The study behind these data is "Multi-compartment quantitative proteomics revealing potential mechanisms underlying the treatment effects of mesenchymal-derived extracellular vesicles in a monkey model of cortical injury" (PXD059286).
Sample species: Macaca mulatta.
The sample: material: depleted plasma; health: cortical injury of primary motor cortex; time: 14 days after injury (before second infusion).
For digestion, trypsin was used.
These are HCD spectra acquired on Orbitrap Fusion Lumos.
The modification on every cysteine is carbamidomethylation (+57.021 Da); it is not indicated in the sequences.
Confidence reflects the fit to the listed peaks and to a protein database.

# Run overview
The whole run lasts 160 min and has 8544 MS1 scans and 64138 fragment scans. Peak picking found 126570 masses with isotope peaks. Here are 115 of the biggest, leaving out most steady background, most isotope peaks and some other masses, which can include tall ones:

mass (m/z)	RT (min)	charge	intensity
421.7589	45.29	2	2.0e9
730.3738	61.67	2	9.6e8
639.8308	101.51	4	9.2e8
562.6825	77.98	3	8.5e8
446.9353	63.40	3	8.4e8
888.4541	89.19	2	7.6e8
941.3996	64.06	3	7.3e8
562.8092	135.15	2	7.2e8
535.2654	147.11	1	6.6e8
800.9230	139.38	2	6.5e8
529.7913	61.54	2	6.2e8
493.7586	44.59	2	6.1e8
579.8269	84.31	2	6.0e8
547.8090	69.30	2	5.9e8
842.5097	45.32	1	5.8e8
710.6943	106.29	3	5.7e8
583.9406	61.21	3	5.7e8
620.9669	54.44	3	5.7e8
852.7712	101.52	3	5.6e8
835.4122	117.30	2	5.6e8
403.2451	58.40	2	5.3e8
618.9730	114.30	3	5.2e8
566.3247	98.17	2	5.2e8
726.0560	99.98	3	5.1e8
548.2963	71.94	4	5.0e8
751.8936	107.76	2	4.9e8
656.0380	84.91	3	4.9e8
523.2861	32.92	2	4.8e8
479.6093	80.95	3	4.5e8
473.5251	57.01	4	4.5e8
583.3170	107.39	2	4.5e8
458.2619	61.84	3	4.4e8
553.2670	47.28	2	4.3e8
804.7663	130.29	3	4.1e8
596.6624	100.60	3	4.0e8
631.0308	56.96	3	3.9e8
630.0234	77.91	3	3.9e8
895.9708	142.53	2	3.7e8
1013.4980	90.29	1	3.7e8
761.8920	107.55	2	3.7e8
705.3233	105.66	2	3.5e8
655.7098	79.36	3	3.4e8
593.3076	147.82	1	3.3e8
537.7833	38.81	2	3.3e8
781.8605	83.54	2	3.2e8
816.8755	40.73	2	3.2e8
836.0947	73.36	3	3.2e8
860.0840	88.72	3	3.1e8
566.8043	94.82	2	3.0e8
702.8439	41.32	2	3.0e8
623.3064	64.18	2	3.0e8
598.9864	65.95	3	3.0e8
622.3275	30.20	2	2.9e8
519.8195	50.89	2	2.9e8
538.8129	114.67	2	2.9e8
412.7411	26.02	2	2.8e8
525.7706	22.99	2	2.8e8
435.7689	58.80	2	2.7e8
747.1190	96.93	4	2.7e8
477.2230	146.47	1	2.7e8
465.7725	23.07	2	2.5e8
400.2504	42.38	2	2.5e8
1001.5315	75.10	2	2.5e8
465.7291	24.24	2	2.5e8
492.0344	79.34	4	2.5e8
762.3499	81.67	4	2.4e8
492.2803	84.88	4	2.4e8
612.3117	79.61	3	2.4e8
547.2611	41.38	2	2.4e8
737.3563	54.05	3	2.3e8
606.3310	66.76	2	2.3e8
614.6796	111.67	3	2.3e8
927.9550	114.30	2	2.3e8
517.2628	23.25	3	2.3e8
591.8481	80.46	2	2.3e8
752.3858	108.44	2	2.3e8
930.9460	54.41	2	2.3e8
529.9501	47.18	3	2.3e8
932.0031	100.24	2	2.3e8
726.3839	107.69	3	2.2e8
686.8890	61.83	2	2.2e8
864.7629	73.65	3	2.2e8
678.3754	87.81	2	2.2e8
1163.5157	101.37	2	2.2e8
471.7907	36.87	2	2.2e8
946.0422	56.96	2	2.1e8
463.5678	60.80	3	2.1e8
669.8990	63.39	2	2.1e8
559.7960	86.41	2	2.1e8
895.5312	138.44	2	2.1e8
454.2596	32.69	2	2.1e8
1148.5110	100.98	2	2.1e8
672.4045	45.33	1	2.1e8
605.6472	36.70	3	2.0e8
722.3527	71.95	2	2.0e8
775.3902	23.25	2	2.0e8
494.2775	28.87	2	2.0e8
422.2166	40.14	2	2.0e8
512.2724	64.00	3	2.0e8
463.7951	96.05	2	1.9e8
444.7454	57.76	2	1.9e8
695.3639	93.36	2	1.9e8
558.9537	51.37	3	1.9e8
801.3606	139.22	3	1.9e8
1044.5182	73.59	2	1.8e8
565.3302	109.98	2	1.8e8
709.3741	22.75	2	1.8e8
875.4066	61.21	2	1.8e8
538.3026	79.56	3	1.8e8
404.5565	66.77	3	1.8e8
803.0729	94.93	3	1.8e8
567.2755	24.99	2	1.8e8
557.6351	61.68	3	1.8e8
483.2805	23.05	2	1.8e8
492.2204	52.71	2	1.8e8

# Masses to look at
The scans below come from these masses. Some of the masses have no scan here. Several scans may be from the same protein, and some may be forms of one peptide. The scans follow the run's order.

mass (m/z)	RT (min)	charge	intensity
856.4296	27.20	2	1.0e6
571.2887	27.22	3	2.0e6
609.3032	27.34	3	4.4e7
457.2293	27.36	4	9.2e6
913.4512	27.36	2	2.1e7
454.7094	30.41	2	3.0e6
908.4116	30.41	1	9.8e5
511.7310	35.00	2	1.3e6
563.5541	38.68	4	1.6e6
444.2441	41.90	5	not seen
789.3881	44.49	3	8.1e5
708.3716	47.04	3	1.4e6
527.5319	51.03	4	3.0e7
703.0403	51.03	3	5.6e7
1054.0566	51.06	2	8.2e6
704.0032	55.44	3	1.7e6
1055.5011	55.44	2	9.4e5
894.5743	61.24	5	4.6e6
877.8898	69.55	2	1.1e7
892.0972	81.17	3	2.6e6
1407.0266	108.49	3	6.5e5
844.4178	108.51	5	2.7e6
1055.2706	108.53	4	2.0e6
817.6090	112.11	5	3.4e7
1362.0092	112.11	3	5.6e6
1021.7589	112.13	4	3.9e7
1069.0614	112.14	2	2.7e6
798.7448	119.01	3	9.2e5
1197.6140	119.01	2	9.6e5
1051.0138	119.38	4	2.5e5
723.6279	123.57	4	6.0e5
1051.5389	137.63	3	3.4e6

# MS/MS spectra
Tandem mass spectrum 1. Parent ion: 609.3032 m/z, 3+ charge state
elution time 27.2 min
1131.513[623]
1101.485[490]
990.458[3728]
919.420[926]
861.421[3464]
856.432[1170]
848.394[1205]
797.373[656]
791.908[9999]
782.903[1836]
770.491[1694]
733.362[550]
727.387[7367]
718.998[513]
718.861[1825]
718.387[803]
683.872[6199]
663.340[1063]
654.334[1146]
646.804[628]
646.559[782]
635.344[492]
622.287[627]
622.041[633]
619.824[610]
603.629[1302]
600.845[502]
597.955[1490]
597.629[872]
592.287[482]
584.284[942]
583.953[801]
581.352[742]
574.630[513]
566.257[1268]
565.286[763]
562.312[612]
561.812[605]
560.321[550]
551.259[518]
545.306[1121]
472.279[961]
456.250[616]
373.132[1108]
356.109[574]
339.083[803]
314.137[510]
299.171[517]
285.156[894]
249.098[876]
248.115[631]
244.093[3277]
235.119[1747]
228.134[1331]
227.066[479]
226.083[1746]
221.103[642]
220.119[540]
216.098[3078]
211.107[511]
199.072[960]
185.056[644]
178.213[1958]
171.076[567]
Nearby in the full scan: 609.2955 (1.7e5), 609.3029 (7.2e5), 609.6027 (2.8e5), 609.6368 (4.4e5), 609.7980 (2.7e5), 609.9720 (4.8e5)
Assignment: NEESPFSGRGHRPLDK (prob. 90%)
Source protein: Fibrinogen beta chain (FGB, F6UZ87)
Peak identities:
791.908	y14^2
727.387	y13^2
683.872	y12^2
244.093	b2
216.098	a2
782.903	y14-H2O^2
226.083	b2-H2O
603.629	precursor-NH3^3
856.432	y15^2
373.132	b3
472.279	y4
718.387	y13-H2O^2
562.312	y10^2+i
561.812	y10^2
356.109	b3-NH3
314.137	int. ESP
635.344	y11^2
227.066	b2-NH3

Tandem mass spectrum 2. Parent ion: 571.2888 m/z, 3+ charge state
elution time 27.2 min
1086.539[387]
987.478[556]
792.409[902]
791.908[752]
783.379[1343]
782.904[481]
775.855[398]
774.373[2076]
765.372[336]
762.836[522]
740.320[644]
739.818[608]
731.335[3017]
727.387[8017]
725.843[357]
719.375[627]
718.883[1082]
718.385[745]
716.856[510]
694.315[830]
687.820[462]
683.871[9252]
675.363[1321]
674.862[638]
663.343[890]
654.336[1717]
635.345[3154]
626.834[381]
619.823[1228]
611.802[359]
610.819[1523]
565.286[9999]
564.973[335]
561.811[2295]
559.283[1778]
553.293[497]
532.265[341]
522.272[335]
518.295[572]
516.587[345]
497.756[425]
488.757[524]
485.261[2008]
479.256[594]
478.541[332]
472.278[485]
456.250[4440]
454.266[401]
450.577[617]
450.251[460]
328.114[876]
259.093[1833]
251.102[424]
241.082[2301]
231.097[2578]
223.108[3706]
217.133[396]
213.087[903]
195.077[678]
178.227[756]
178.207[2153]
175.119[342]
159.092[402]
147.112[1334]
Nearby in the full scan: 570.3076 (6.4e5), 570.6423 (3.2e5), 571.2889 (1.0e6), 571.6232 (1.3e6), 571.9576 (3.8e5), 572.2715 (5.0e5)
Relative to scan 1, the neutral mass is about 114.04 Da lighter. Recurring here: that scan's y4, y10^2, y11^2, y12^2, y13^2 and y14^2. Shifted by that mass: scan 1's b3 to 259.093 (b2 here).
Assignment: EESPFSGRGHRPLDK (prob. 99%)
Source protein: Fibrinogen beta chain (FGB, F6UZ87)
Peak identities:
565.286	precursor-H2O^3
683.871	y12^2
727.387	y13^2
456.250	y12^3
635.345	y11^2
231.097	a2
241.082	b2-H2O
561.811	y10^2
774.373	b14-H2O^2
485.261	y13^3
259.093	b2
783.379	b14^2
147.112	y1
675.363	y12-NH3^2
718.883	y13-H2O^2+i
792.409	y14^2+i
328.114	b3-H2O
791.908	y14^2
718.385	y13-H2O^2
674.862	y12-H2O^2
518.295	y9^2
716.856	b13-H2O^2
553.293	y10-NH3^2
472.278	y4
782.904	y14-H2O^2
454.266	y4-H2O
626.834	y11-NH3^2

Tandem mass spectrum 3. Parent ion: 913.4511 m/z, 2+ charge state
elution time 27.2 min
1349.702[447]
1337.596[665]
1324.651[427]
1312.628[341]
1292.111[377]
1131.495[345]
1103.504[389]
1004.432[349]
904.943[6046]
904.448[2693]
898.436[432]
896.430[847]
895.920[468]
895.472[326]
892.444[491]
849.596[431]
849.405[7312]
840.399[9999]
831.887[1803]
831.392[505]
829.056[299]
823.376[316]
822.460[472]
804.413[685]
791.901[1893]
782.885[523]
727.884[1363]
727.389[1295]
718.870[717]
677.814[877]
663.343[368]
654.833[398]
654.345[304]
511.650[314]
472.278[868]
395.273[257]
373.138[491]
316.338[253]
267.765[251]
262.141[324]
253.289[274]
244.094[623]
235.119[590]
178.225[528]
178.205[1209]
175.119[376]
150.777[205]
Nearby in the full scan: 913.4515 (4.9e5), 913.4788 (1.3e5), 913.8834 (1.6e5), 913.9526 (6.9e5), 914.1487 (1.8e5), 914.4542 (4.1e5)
The same neutral mass as scan 1, in a different charge state and at about the same time. Recurring here: scan 1's b2, b3, y4, y13^2 and y14^2.
Assignment: NEESPFSGRGHRPLDK (prob. 85%)
Source protein: Fibrinogen beta chain (FGB, F6UZ87)
Peak identities:
840.399	b15^2
904.943	precursor-NH3^2
904.448	precursor-H2O^2
791.901	y14^2
831.887	b15-NH3^2
727.389	y13^2
677.814	b12^2
472.278	y4
718.870	y13-NH3^2
1337.596	b12-NH3
244.094	b2
782.885	b14^2
831.392	b15-H2O^2
373.138	b3
822.460	y7
1349.702	y12-NH3
1004.432	b9
262.141	y2

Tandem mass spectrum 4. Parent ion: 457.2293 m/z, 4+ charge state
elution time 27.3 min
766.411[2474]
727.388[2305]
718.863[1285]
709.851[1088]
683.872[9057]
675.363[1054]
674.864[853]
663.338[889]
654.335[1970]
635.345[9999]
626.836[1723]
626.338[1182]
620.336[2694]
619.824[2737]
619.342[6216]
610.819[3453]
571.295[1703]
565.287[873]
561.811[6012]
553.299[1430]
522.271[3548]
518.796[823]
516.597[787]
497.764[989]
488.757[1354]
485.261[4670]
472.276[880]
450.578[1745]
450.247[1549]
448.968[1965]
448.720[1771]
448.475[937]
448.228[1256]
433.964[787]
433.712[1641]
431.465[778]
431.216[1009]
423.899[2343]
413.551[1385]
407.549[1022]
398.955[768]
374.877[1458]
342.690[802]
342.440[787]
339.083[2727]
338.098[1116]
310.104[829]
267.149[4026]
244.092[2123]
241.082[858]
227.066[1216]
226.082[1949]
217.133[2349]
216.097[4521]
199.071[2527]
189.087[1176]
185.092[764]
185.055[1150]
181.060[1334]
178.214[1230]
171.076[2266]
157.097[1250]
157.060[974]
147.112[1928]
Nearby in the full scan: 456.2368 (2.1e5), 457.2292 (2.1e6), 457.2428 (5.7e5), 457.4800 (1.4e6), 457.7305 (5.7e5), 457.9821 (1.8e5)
The same neutral mass as scan 1, in a different charge state and at about the same time. The peaks in common include scan 1's b2, y4, y10^2, y11^2, y12^2 and y13^2.
Assignment: NEESPFSGRGHRPLDK (prob. 99%)
Source protein: Fibrinogen beta chain (FGB, F6UZ87)
Peak identities:
635.345	y11^2
683.872	y12^2
561.811	y10^2
485.261	y13^3
216.097	a2
423.899	y11^3
727.388	y13^2
244.092	b2
226.082	b2-H2O
147.112	y1
626.836	y11-NH3^2
571.295	y15^3
374.877	y10^3
553.299	y10-NH3^2
448.228	int. FSGR
157.097	int. SP-CO
227.066	b2-NH3
626.338	y11-H2O^2
675.363	y12-NH3^2
472.276	y4
674.864	y12-H2O^2
185.092	int. SP

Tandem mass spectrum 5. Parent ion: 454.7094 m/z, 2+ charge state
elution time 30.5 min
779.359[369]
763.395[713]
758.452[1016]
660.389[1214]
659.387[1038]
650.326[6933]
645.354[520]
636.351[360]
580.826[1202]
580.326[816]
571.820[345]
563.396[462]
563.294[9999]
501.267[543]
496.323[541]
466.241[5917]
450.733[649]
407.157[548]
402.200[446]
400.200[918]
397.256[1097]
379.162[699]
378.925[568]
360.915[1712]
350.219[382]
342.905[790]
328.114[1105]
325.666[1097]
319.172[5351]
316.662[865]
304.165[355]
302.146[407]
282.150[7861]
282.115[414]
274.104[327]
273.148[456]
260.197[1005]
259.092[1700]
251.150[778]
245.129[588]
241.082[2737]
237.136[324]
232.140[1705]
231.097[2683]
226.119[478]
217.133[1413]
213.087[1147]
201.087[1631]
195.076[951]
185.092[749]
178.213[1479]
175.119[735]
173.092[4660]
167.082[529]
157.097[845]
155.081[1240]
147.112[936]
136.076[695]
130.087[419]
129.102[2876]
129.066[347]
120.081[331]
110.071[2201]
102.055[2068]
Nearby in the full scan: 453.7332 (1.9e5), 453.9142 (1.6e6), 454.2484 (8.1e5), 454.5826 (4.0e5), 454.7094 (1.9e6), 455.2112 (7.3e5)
Relative to scan 2, this peptide measures about 803.44 Da lighter. The peaks in common include scan 2's b2. Moved by the same mass, divided by the ion's charge: scan 2's y12^2 to 282.150 (y5^2 here), y13^2 to 325.666 (y6^2 here).
Assignment: EESPFSGR (prob. 99%)
Source protein: Fibrinogen beta chain (FGB, F6UZ87)
Peak identities:
563.294	y5
282.150	y5^2
650.326	y6
466.241	y4
319.172	y3
241.082	b2-H2O
231.097	a2
102.055	a1
232.140	y2
259.092	b2
217.133	int. PF-CO
328.114	b3-H2O
325.666	y6^2
316.662	y6-H2O^2
157.097	int. SP-CO
185.092	int. SP
175.119	y1
245.129	int. PF
167.082	int. SP-H2O
273.148	y5-H2O^2
302.146	y3-NH3
120.081	immonium F

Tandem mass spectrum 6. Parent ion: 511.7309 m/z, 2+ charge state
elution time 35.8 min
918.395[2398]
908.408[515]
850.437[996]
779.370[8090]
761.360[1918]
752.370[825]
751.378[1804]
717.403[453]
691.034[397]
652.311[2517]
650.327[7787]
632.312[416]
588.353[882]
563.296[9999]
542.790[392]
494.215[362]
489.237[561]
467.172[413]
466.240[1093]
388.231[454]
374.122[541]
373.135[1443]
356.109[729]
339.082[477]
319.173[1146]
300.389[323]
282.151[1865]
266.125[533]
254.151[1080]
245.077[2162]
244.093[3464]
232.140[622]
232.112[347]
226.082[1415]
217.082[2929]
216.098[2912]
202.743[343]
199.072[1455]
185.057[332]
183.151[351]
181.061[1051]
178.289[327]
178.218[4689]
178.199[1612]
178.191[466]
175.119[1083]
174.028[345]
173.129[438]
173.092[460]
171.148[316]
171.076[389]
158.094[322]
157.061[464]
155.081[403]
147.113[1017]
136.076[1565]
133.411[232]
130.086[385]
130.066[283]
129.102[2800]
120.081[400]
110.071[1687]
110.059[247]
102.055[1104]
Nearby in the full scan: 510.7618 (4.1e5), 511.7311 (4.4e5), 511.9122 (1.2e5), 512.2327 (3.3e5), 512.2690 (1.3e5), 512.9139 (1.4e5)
Against scan 5, the neutral mass is about 114.04 Da heavier. The peaks in common include scan 5's y1, y2, y3, y4, y5, y5^2 and y6. Shifted by that mass: scan 5's b2 to 373.135 (b3 here).
Assignment: NEESPFSGR (prob. 99%)
Source protein: Fibrinogen beta chain (FGB, F6UZ87)
Peak identities:
563.296	y5
779.370	y7
650.327	y6
244.093	b2
217.082	int. ES
216.098	a2
761.360	y7-H2O
282.151	y5^2
199.072	int. ES-H2O
373.135	b3
226.082	b2-H2O
319.173	y3
102.055	immonium E
466.240	y4
175.119	y1
356.109	b3-NH3
232.140	y2
908.408	y8
632.312	y6-H2O
120.081	immonium F
158.094	y1-NH3

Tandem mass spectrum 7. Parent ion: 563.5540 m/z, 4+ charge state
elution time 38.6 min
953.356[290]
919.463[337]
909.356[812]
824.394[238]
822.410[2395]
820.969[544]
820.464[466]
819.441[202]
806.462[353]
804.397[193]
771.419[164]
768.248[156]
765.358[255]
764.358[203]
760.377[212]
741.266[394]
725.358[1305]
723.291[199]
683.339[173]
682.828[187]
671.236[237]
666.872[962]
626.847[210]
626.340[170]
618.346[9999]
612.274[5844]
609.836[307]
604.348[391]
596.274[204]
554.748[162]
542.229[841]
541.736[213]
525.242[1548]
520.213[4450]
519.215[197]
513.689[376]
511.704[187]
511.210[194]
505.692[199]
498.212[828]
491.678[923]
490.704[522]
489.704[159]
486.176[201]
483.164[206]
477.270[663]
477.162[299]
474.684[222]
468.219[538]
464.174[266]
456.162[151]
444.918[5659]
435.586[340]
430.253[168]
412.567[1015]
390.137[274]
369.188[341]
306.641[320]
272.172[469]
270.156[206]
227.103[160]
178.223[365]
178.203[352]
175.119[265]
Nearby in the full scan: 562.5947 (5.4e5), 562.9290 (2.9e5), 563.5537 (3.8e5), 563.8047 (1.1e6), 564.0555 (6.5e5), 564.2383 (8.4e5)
Assignment: no reliable match

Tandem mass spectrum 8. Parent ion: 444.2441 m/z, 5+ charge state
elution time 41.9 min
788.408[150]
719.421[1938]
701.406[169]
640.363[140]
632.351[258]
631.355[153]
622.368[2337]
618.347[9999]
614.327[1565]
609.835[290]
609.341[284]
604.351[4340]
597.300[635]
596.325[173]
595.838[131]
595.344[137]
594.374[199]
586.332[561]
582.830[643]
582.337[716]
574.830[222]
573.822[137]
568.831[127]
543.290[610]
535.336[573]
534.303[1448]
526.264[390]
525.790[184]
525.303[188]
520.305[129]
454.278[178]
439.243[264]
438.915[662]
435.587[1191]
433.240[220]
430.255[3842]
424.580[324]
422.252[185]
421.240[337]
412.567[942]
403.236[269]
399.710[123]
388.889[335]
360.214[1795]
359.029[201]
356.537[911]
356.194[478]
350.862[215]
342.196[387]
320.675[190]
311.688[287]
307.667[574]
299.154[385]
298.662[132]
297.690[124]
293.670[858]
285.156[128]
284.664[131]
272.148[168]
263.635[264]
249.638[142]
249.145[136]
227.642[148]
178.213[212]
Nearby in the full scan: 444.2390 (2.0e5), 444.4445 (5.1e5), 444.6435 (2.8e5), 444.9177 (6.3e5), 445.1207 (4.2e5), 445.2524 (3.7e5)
Assignment: KREEAPSLRPAPPPIS(-h2o)GGGYR (prob. 35%)
Source protein: Fibrinogen beta chain (FGB, F6UZ87), if the peptide is right
Peak identities:
618.347	b11^2
622.368	int. PSLRPA
614.327	b5
534.303	b9^2
412.567	b11^3
356.537	b9^3
582.830	b10^2
597.300	b5-NH3
543.290	b4
307.667	b5^2
586.332	a5
356.194	b6^2
526.264	b4-NH3
299.154	b5-NH3^2
388.889	b10^3
609.835	b11-NH3^2
609.341	b11-H2O^2
263.635	b4-NH3^2
422.252	int. RPAP
525.790	b9-NH3^2
454.278	int. PSLR
272.148	b4^2
788.408	y8
573.822	b10-H2O^2
298.662	b5-H2O^2
399.710	b7^2

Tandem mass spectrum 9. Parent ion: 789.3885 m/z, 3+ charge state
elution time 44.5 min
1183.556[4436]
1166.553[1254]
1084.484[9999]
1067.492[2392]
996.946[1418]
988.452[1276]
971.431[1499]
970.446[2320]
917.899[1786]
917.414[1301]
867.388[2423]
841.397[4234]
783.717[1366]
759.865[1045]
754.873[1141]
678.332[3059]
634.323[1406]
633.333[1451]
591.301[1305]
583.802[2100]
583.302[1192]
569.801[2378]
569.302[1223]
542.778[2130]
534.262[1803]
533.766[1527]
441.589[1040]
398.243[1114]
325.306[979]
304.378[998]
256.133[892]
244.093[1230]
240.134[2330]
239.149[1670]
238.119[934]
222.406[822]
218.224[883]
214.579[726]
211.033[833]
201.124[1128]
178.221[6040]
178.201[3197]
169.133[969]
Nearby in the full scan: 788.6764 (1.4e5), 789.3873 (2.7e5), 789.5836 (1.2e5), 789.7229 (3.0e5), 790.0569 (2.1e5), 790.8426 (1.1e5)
Assignment: QKQVKDNENVVNEYSSDLEK (prob. 90%)
Source protein: Fibrinogen beta chain (FGB, F6UZ87)
Peak identities:
1084.484	y9
1183.556	y10
841.397	y7
678.332	y6
240.134	b2-NH3
970.446	y8
542.778	b9^2
583.802	b10-NH3^2
534.262	b9-NH3^2
239.149	b2-H2O
533.766	b9-H2O^2
633.333	b11-NH3^2
783.717	precursor-NH3^3
591.301	y5
244.093	int. NE
583.302	b10-H2O^2
754.873	b13-NH3^2

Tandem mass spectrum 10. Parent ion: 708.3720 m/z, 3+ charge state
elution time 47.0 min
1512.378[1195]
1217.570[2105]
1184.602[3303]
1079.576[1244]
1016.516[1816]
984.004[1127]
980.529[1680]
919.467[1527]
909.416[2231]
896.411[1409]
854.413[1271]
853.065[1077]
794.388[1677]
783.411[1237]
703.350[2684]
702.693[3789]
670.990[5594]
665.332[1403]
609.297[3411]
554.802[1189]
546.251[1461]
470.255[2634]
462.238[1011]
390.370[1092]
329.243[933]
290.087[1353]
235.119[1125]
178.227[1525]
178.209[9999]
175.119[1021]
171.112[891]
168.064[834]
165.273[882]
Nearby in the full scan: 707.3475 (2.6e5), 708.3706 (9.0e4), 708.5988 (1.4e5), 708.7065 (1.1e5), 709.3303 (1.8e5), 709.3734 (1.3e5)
Assignment: REEAPSLRPAPP(ox)PISGGGYR (prob. 20%); alternatively REEAPSLRPAPPP(ox)ISGGGYR (prob. 20%)
Source protein: Fibrinogen beta chain (FGB, F6UZ87), if the peptide is right
Peak identities, assuming the first:
702.693	precursor-NH3^3
1184.602	y12
470.255	b8^2
1016.516	y10
919.467	y9
783.411	b7
984.004	y19^2
175.119	y1

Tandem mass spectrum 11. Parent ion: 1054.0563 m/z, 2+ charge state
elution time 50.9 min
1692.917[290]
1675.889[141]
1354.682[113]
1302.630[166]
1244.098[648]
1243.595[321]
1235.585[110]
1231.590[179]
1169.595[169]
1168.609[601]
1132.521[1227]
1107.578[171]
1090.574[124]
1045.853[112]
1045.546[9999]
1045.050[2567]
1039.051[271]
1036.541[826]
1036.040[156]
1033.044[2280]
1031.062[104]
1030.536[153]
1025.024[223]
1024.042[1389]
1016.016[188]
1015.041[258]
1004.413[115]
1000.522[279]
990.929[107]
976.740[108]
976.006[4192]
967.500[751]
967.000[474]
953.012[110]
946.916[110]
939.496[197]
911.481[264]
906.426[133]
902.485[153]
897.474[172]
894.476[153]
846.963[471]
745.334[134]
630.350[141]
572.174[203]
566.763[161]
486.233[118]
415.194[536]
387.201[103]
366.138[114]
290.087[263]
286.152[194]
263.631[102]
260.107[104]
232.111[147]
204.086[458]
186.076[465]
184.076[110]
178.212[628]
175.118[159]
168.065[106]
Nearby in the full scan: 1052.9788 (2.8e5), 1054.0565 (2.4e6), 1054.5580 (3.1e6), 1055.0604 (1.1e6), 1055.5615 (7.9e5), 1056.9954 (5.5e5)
Assignment: REEAPSLRPAPPPISGGGYR (prob. 90%)
Source protein: Fibrinogen beta chain (FGB, F6UZ87)
Peak identities:
1045.546	precursor-NH3^2
976.006	y19^2
1045.050	precursor-H2O^2
1036.541	b9
967.500	y19-NH3^2
1168.609	y12
415.194	b3
967.000	b19^2
846.963	y17^2
1692.917	y17
1000.522	y10
911.481	y18^2
939.496	b8
286.152	b2
1107.578	b10
175.118	y1
902.485	y18-H2O^2
1675.889	y17-NH3
1090.574	b10-NH3
486.233	b4
387.201	a3

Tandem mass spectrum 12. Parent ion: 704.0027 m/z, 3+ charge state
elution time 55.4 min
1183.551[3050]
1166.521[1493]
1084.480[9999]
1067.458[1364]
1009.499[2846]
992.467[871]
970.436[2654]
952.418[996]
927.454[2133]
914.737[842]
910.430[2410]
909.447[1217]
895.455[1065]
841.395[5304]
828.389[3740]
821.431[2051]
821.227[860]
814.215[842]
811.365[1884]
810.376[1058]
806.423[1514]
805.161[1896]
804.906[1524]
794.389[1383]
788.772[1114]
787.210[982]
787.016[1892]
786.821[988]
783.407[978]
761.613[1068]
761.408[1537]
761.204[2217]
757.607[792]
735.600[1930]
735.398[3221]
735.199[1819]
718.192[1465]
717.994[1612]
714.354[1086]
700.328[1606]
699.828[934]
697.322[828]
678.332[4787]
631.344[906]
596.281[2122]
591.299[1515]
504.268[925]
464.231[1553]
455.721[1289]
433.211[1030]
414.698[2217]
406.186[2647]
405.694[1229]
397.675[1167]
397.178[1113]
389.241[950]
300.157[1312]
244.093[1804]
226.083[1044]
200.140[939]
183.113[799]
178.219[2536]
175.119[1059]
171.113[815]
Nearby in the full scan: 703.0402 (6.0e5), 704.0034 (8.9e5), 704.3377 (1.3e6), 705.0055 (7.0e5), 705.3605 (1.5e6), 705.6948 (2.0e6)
Compared with scan 9, this peptide measures about 256.16 Da lighter. The peaks in common include scan 9's y5, y6, y7, y8, y9 and y10. Shifted by that mass, divided by the ion's charge: scan 9's b9^2 to 414.698 (b7^2 here).
Assignment: QVKDNENVVNEYSSDLEK (prob. 99%)
Source protein: Fibrinogen beta chain (FGB, F6UZ87)
Peak identities:
1084.480	y9
841.395	y7
678.332	y6
828.389	b7
1183.551	y10
1009.499	b9-NH3
970.436	y8
406.186	b7-NH3^2
910.430	b8-NH3
414.698	b7^2
927.454	b8
811.365	b7-NH3
244.093	int. NE
464.231	b8^2
591.299	y5
1166.521	y10-NH3
1067.458	y9-NH3
455.721	b8-NH3^2
405.694	b7-H2O^2
909.447	b8-H2O
810.376	b7-H2O
226.083	int. NE-H2O
952.418	y8-H2O
389.241	y3
200.140	a2
504.268	y4
697.322	b6-NH3

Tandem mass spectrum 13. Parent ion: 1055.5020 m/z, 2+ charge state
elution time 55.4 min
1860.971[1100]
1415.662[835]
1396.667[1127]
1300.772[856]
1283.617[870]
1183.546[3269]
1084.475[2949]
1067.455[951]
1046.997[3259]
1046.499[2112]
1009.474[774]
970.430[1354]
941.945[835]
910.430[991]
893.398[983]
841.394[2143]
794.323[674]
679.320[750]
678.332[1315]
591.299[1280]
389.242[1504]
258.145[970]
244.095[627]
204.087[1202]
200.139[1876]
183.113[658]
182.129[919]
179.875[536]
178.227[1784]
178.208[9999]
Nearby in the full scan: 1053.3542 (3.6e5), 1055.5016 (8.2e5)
Same neutral mass as scan 12, at another charge and at about the same time. The peaks in common include that scan's y3, y5, y6, y7, y8, y9 and y10.
Assignment: QVKDNENVVNEYSSDLEK (prob. 99%)
Source protein: Fibrinogen beta chain (FGB, F6UZ87)
Peak identities:
1183.546	y10
1046.997	precursor-NH3^2
1084.475	y9
841.394	y7
1046.499	precursor-H2O^2
200.139	a2
389.242	y3
970.430	y8
678.332	y6
591.299	y5
1396.667	y12
910.430	b8-NH3
258.145	y2-H2O
1067.455	y9-NH3
941.945	y16^2
1415.662	b12-NH3
244.095	int. NE

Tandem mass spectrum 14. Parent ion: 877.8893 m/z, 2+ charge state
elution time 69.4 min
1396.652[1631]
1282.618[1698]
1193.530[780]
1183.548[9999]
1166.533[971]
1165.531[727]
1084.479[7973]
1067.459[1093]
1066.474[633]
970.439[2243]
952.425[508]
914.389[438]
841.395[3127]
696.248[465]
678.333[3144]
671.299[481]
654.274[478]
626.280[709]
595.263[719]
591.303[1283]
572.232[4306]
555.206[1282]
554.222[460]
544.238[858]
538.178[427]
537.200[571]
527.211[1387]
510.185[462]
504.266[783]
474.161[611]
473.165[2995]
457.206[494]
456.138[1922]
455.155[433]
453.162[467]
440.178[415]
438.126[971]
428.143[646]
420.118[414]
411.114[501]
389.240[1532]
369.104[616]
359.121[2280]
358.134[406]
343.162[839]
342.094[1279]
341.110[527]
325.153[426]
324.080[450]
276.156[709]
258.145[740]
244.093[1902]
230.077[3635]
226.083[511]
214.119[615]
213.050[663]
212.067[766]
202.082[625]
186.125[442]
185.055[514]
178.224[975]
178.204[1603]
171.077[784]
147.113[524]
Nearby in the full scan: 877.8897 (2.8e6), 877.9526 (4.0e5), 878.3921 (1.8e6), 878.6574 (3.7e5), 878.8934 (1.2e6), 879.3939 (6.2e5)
Compared with scan 12, the neutral mass is about 355.22 Da lighter. Recurring here: scan 12's y3, y4, y5, y6, y7, y8, y9 and y10. Moved by the same mass: scan 12's b7 to 473.165 (b4 here), b8 to 572.232 (b5 here).
Assignment: DNENVVNEYSSDLEK (prob. 99%)
Source protein: Fibrinogen beta chain (FGB, F6UZ87)
Peak identities:
1183.548	y10
1084.479	y9
572.232	b5
230.077	b2
678.333	y6
841.395	y7
473.165	b4
359.121	b3
970.439	y8
456.138	b4-NH3
244.093	int. NE
1282.618	y11
1396.652	y12
389.240	y3
591.303	y5
555.206	b5-NH3
342.094	b3-NH3
1067.459	y9-NH3
1166.533	y10-NH3
544.238	a5
343.162	int. ENV
504.266	y4
212.067	b2-H2O
258.145	y2-H2O
1165.531	y10-H2O
276.156	y2
213.050	b2-NH3
1066.474	y9-H2O
202.082	a2
214.119	int. NV
341.110	b3-H2O
147.113	y1
226.083	int. NE-H2O
952.425	y8-H2O
457.206	int. NENV
671.299	b6
654.274	b6-NH3
453.162	int. YSSD
554.222	b5-H2O
186.125	int. NV-CO
914.389	b8
455.155	b4-H2O
325.153	int. ENV-H2O
358.134	int. NEN

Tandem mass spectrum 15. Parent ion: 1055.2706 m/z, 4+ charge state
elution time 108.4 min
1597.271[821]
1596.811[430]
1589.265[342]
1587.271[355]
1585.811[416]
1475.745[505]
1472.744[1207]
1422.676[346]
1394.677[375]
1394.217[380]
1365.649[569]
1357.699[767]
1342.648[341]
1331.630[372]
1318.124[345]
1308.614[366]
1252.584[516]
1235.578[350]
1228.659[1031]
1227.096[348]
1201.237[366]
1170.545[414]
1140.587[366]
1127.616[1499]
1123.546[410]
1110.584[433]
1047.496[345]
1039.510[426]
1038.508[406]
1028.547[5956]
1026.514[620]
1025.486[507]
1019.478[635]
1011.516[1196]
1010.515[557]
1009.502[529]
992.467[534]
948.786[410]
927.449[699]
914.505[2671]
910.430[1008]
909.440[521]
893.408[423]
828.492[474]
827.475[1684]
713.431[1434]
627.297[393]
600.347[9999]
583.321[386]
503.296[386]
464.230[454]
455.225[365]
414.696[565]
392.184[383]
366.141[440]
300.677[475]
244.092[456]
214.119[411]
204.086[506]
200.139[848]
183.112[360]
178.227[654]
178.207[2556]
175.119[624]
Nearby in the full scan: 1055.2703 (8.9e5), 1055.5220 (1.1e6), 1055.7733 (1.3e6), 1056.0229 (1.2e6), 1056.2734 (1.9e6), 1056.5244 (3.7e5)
Compared with scan 12, the neutral mass is about 2108.07 Da heavier. The peaks in common include that scan's b7^2, b8 and b8^2.
Assignment: QVKDNENVVNEYSSDLEKHQLYIDETVNSNIPTNLR (prob. 90%)
Source protein: Fibrinogen beta chain (FGB, F6UZ87)
Peak identities:
600.347	y5
1028.547	y9
914.505	y8
827.475	y7
1127.616	y10
713.431	y6
1472.744	y13
1011.516	y9-NH3
1228.659	y11
910.430	b8-NH3
200.139	a2
1357.699	y12
927.449	b8
175.119	y1
1026.514	b9
414.696	b7^2
1009.502	b9-NH3
909.440	b8-H2O
1252.584	b11-NH3
300.677	y5^2
244.092	int. NE
464.230	b8^2
1110.584	y10-NH3
1585.811	y14
1170.545	b20-NH3^2
214.119	int. NV
1123.546	b10-NH3
503.296	y4
583.321	y5-NH3
392.184	int. YID
1308.614	b22-NH3^2
455.225	b8-H2O^2
1587.271	b27-NH3^2
1235.578	b21^2
1227.096	b21-NH3^2
1422.676	b24-NH3^2

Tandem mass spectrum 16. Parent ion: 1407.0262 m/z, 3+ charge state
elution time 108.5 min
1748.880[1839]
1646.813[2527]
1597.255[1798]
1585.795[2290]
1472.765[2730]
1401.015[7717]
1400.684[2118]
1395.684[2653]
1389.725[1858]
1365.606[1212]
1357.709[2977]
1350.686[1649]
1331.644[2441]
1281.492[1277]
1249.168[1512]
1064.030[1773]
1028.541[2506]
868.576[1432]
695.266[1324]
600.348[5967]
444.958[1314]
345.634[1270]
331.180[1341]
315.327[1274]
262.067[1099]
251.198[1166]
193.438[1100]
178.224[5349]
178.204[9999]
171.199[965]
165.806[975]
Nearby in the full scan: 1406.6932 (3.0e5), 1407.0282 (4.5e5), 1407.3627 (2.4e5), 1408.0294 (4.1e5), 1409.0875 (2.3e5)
Assignment: QVKDNENVVNEYSSDLEKHQLYIDETVNSNIPTNLR as its M+1 isotope (prob. 55%)
Source protein: Fibrinogen beta chain (FGB, F6UZ87), if the peptide is right
Peak identities:
1401.015	precursor-NH3^3
600.348	y5
1357.709	y12
1028.541	y9
1585.795	y14
1400.684	precursor-H2O^3
1748.880	y15
1064.030	y18^2
1249.168	y21^2

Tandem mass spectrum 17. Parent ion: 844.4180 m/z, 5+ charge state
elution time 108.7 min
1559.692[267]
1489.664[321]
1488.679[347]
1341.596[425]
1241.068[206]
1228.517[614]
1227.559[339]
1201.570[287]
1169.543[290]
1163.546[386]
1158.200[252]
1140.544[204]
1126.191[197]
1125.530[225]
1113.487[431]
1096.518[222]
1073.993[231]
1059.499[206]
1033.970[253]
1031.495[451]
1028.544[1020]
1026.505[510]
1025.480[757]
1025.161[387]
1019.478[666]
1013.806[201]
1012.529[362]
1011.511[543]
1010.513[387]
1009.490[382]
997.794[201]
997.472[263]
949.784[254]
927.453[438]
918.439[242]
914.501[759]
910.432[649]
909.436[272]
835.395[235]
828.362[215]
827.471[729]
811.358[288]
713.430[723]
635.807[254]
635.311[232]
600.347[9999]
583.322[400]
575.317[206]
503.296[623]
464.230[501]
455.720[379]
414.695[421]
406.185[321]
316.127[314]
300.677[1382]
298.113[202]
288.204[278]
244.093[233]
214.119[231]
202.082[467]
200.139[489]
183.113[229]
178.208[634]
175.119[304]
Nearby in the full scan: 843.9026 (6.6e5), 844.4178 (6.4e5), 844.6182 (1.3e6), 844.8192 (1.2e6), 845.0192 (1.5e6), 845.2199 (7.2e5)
The same neutral mass as scan 15, in a different charge state and at about the same time. The peaks in common include that scan's y1, y4, y5, y5^2, y6, y7, y8 and y9.
Assignment: QVKDNENVVNEYSSDLEKHQLYIDETVNSNIPTNLR (prob. 90%)
Source protein: Fibrinogen beta chain (FGB, F6UZ87)
Peak identities:
600.347	y5
300.677	y5^2
1028.544	y9
914.501	y8
827.471	y7
713.430	y6
910.432	b8-NH3
503.296	y4
1011.511	y9-NH3
464.230	b8^2
200.139	a2
202.082	int. NS
927.453	b8
414.695	b7^2
583.322	y5-NH3
1009.490	b9-NH3
455.720	b8-NH3^2
406.185	b7-NH3^2
316.127	int. NSN
175.119	y1
811.358	b7-NH3
288.204	y2
909.436	b8-H2O
997.472	b25^3
635.807	b11^2+i
244.093	int. NE
635.311	b11^2
214.119	int. NV
298.113	int. NSN-H2O

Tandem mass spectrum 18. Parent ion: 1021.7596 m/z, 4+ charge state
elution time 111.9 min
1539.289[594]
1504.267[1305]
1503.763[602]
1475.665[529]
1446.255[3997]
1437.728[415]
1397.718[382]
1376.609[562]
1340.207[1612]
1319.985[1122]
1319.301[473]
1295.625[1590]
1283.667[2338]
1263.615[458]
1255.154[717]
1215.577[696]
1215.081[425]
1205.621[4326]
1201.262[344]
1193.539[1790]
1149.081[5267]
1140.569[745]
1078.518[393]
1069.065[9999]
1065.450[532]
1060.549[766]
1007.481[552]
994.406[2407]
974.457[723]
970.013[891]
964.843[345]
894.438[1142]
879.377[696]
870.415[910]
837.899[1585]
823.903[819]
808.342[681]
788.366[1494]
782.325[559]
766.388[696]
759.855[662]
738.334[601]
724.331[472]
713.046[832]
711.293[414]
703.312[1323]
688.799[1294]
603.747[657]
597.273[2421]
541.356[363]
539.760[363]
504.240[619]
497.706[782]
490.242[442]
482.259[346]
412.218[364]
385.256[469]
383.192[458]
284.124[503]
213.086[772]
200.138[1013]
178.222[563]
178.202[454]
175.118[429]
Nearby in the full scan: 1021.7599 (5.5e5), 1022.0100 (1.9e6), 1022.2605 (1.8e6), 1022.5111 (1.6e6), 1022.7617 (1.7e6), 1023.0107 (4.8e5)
Assignment: KAPDAGGCLHADPDLGVLCPTGCQLQEALLQQERPIR (prob. 99%)
Source protein: Fibrinogen beta chain (FGB, F6UZ87)
Peak identities:
1069.065	y18^2
1149.081	y19^2
1205.621	y20^2
1446.255	y25^2
597.273	b12^2
1283.667	y22^2
1193.539	b12
1340.207	y23^2
1295.625	y35^3
837.899	b17^2
788.366	b16^2
703.312	b14^2
1504.267	y26^2+i
894.438	b18^2
200.138	b2
870.415	b9
970.013	y16^2
713.046	y18^3
213.086	int. PD
1060.549	y18-NH3^2
1140.569	y19-NH3^2
974.457	b19^2
1255.154	y21^2
766.388	y19^3
759.855	b15^2
504.240	b10^2
1503.763	y26^2
1539.289	y27^2
1007.481	b10
284.124	int. APD
385.256	y3
383.192	int. PDLG
175.118	y1
1437.728	y25-NH3^2
1078.518	b11
1397.718	y24^2
412.218	b4
541.356	y4
539.760	b11^2
482.259	int. PDLGV
1201.262	y32^3

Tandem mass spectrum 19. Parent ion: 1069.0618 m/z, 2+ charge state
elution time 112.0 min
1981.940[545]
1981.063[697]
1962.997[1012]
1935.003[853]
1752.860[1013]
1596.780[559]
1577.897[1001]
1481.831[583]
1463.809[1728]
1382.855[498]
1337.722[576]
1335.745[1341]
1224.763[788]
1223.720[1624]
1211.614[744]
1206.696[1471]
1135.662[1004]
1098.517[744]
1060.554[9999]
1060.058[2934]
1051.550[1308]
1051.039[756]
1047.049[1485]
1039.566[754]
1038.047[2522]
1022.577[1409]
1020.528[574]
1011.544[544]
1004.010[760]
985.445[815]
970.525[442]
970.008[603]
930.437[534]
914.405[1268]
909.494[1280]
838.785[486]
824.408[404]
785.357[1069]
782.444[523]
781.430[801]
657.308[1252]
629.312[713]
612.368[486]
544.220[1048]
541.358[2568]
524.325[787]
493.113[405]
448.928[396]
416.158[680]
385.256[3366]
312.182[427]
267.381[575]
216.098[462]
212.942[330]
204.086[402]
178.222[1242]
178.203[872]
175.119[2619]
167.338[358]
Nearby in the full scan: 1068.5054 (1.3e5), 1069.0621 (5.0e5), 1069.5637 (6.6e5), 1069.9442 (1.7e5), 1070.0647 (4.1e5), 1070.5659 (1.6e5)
Against scan 18, the neutral mass is about 1946.90 Da lighter. The two peak together, so the shorter may have broken off the longer in the ion source. Recurring here: that scan's y1, y3, y4 and y16^2.
Assignment: PTGCQLQEALLQQERPIR (prob. 99%)
Source protein: Fibrinogen beta chain (FGB, F6UZ87)
Peak identities:
1060.554	precursor-NH3^2
385.256	y3
1060.058	precursor-H2O^2
175.119	y1
541.358	y4
1463.809	y12-NH3
1223.720	y10
1206.696	y10-NH3
1022.577	y8-NH3
1335.745	y11-NH3
909.494	y7-NH3
914.405	b8
657.308	b6
785.357	b7
544.220	b5
1752.860	b15
1962.997	b17
1135.662	y9-NH3
1935.003	a17
985.445	b9
781.430	y6-NH3
524.325	y4-NH3
1211.614	b11
1098.517	b10
629.312	a6
416.158	b4
970.008	y16^2
1020.528	y17^2
1596.780	b14
1011.544	y17-H2O^2
612.368	y10^2

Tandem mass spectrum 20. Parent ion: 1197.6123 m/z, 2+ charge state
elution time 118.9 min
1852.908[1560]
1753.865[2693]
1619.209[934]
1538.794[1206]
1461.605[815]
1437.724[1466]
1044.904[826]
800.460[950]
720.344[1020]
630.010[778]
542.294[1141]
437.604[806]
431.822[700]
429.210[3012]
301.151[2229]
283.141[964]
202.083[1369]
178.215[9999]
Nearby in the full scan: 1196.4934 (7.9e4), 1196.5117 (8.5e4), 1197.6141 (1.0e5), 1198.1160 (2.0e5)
Assignment: NSVQIVSQTSSSTFQYTYLLK (prob. 90%)
Source protein: Fibrinogen beta chain (FGB, F6UZ87)
Peak identities:
429.210	b4
1753.865	y15
301.151	b3
1437.724	y12
202.083	b2
542.294	b5
283.141	b3-H2O
800.460	y6

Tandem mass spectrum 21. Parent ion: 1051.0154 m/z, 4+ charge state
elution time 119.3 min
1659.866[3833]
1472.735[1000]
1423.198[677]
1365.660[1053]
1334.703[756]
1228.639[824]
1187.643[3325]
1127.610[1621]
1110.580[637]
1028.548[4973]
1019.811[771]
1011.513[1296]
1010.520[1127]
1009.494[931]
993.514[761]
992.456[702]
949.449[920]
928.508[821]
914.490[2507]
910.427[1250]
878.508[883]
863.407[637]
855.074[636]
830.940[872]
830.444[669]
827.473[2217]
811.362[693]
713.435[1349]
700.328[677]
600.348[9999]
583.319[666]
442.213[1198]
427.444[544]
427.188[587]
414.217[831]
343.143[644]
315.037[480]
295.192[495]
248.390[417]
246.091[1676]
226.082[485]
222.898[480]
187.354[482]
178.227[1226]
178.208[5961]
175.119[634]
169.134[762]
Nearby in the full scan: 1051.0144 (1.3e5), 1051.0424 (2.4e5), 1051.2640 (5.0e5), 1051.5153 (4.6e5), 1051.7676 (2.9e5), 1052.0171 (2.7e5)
Compared with scan 15, this peptide measures about 17.02 Da lighter. The peaks in common include scan 15's y1, y5, y6, y7, y9, y10 and y13. Moved by the same mass: scan 15's b8 to 910.427, b9 to 1009.494.
Assignment: (pyro)-QVKDNENVVNEYSSDLEKHQLYIDETVNSNIPTNLR (prob. 90%)
Source protein: Fibrinogen beta chain (FGB, F6UZ87)
Peak identities:
600.348	y5
1028.548	y9
827.473	y7
1127.610	y10
713.435	y6
1011.513	y9-NH3
910.427	b8
1472.735	y13
1009.494	b9
811.362	b7
583.319	y5-NH3
1110.580	y10-NH3
175.119	y1

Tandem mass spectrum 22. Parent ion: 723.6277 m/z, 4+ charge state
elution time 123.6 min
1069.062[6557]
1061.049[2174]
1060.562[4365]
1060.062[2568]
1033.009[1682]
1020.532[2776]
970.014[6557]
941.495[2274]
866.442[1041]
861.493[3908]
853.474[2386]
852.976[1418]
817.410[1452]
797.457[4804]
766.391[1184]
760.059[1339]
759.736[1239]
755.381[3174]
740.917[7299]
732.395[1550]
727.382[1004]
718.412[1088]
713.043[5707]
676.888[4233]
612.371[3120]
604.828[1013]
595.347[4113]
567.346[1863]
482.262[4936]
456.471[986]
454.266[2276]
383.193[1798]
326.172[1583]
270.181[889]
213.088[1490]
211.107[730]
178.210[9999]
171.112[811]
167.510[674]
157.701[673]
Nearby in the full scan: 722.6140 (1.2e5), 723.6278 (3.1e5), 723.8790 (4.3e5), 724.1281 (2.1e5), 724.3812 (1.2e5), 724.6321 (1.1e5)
Compared with scan 19, the neutral mass is about 754.37 Da heavier. Shared peaks include that scan's y10^2, y16^2 and y17^2.
Assignment: PDLGVLCPTGCQLQEALLQQERPIR (prob. 99%)
Source protein: Fibrinogen beta chain (FGB, F6UZ87)
Peak identities:
740.917	y12^2
970.014	y16^2
1069.062	y18^2
713.043	y18^3
482.262	b5
797.457	y13^2
1060.562	y18-NH3^2
676.888	y11^2
595.347	b6
861.493	y14^2
755.381	b7
612.371	y10^2
1020.532	y17^2
1060.062	y18-H2O^2
853.474	y14-NH3^2+i
454.266	a5
941.495	y15^2
383.193	b4
326.172	b3
732.395	y12-NH3^2
213.088	b2
852.976	y14-NH3^2
766.391	y19^3
727.382	a7
270.181	int. LGV
171.112	int. LG

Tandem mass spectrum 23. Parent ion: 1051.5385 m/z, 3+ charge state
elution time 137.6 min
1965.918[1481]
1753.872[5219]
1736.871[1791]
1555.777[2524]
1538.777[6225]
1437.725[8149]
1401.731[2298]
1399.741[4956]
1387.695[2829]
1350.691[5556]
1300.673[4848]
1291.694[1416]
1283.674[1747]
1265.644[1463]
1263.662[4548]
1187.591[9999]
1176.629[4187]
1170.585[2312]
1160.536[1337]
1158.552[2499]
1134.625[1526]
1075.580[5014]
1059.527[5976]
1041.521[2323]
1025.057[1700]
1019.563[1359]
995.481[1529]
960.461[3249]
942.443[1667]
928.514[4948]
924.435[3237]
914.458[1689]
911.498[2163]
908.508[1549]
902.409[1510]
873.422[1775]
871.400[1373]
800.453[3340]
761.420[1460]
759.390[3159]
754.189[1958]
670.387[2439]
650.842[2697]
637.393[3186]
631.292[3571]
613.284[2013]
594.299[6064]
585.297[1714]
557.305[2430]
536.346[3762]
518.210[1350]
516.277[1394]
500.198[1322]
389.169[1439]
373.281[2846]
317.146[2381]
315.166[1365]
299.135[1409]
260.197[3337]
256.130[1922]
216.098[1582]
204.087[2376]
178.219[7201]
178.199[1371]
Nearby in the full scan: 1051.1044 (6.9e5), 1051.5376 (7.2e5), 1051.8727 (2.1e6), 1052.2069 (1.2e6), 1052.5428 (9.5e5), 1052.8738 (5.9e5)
Relative to scan 20, the neutral mass is about 758.38 Da heavier. Shared peaks include scan 20's y6, y12 and y15. Shifted by that mass: that scan's b2 to 960.461 (b9 here), b3 to 1059.527 (b10 here), b4 to 1187.591 (b11 here), b5 to 1300.673 (b12 here).
Assignment: SSVDELKNSVQIVSQTSSSTFQYTYLLK (prob. 99%)
Source protein: Fibrinogen beta chain (FGB, F6UZ87)
Peak identities:
1187.591	b11
1437.725	y12
1538.777	y13
594.299	b11^2
1059.527	b10
1350.691	y11
1753.872	y15
1075.580	y8
1399.741	b13
928.514	y7
1300.673	b12
1263.662	y10
1176.629	y9
536.346	y4
631.292	b6
800.453	y6
260.197	y2
960.461	b9
637.393	y5
759.390	b7
373.281	y3
650.842	b12^2
317.146	int. SQT
1041.521	b10-H2O
911.498	y7-NH3
613.284	b6-H2O
256.130	b3-H2O
873.422	b8
585.297	b11-H2O^2
942.443	b9-H2O
216.098	int. SQ
389.169	b4
299.135	int. SQT-H2O
315.166	int. SVQ
518.210	b5
500.198	b5-H2O

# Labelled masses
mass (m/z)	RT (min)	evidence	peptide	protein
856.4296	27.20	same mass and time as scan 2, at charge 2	EESPFSGRGHRPLDK	FGB
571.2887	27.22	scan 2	EESPFSGRGHRPLDK	FGB
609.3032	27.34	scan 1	NEESPFSGRGHRPLDK	FGB
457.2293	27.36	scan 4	NEESPFSGRGHRPLDK	FGB
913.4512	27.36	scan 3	NEESPFSGRGHRPLDK	FGB
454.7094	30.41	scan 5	EESPFSGR	FGB
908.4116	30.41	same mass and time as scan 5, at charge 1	EESPFSGR	FGB
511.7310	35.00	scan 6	NEESPFSGR	FGB
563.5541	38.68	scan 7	unassigned	-
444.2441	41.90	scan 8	KREEAPSLRPAPPPIS(-h2o)GGGYR (only a guess)	FGB, if the peptide is right
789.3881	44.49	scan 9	QKQVKDNENVVNEYSSDLEK	FGB
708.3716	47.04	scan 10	REEAPSLRPAPP(ox)PISGGGYR (only a guess)	FGB, if the peptide is right
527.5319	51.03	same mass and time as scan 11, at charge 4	REEAPSLRPAPPPISGGGYR	FGB
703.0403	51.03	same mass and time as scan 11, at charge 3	REEAPSLRPAPPPISGGGYR	FGB
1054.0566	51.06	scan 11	REEAPSLRPAPPPISGGGYR	FGB
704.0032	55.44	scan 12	QVKDNENVVNEYSSDLEK	FGB
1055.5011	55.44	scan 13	QVKDNENVVNEYSSDLEK	FGB
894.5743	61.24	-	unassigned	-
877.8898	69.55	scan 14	DNENVVNEYSSDLEK	FGB
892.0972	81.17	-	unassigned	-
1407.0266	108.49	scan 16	QVKDNENVVNEYSSDLEKHQLYIDETVNSNIPTNLR as its M+1 isotope (uncertain)	FGB, if the peptide is right
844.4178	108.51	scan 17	QVKDNENVVNEYSSDLEKHQLYIDETVNSNIPTNLR	FGB
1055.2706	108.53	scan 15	QVKDNENVVNEYSSDLEKHQLYIDETVNSNIPTNLR	FGB
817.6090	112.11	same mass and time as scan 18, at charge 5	KAPDAGGCLHADPDLGVLCPTGCQLQEALLQQERPIR	FGB
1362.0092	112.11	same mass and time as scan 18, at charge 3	KAPDAGGCLHADPDLGVLCPTGCQLQEALLQQERPIR	FGB
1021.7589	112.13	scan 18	KAPDAGGCLHADPDLGVLCPTGCQLQEALLQQERPIR	FGB
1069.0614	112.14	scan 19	PTGCQLQEALLQQERPIR	FGB
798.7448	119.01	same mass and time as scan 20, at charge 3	NSVQIVSQTSSSTFQYTYLLK	FGB
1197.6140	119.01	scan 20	NSVQIVSQTSSSTFQYTYLLK	FGB
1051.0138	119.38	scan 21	(pyro)-QVKDNENVVNEYSSDLEKHQLYIDETVNSNIPTNLR	FGB
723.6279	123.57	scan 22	PDLGVLCPTGCQLQEALLQQERPIR	FGB
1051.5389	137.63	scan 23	SSVDELKNSVQIVSQTSSSTFQYTYLLK	FGB

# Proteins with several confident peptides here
- Scans 1, 2, 3, 4, 5, 6, 9, 11, 12, 13, 14, 15, 17, 18, 19, 20, 21, 22 and 23: 14 peptides of Fibrinogen beta chain (FGB, F6UZ87). These scans cover residues 36-51, 53-72, 88-152 and 159-196 of its 491 residues. Scans 8, 10 and 16 may belong here too.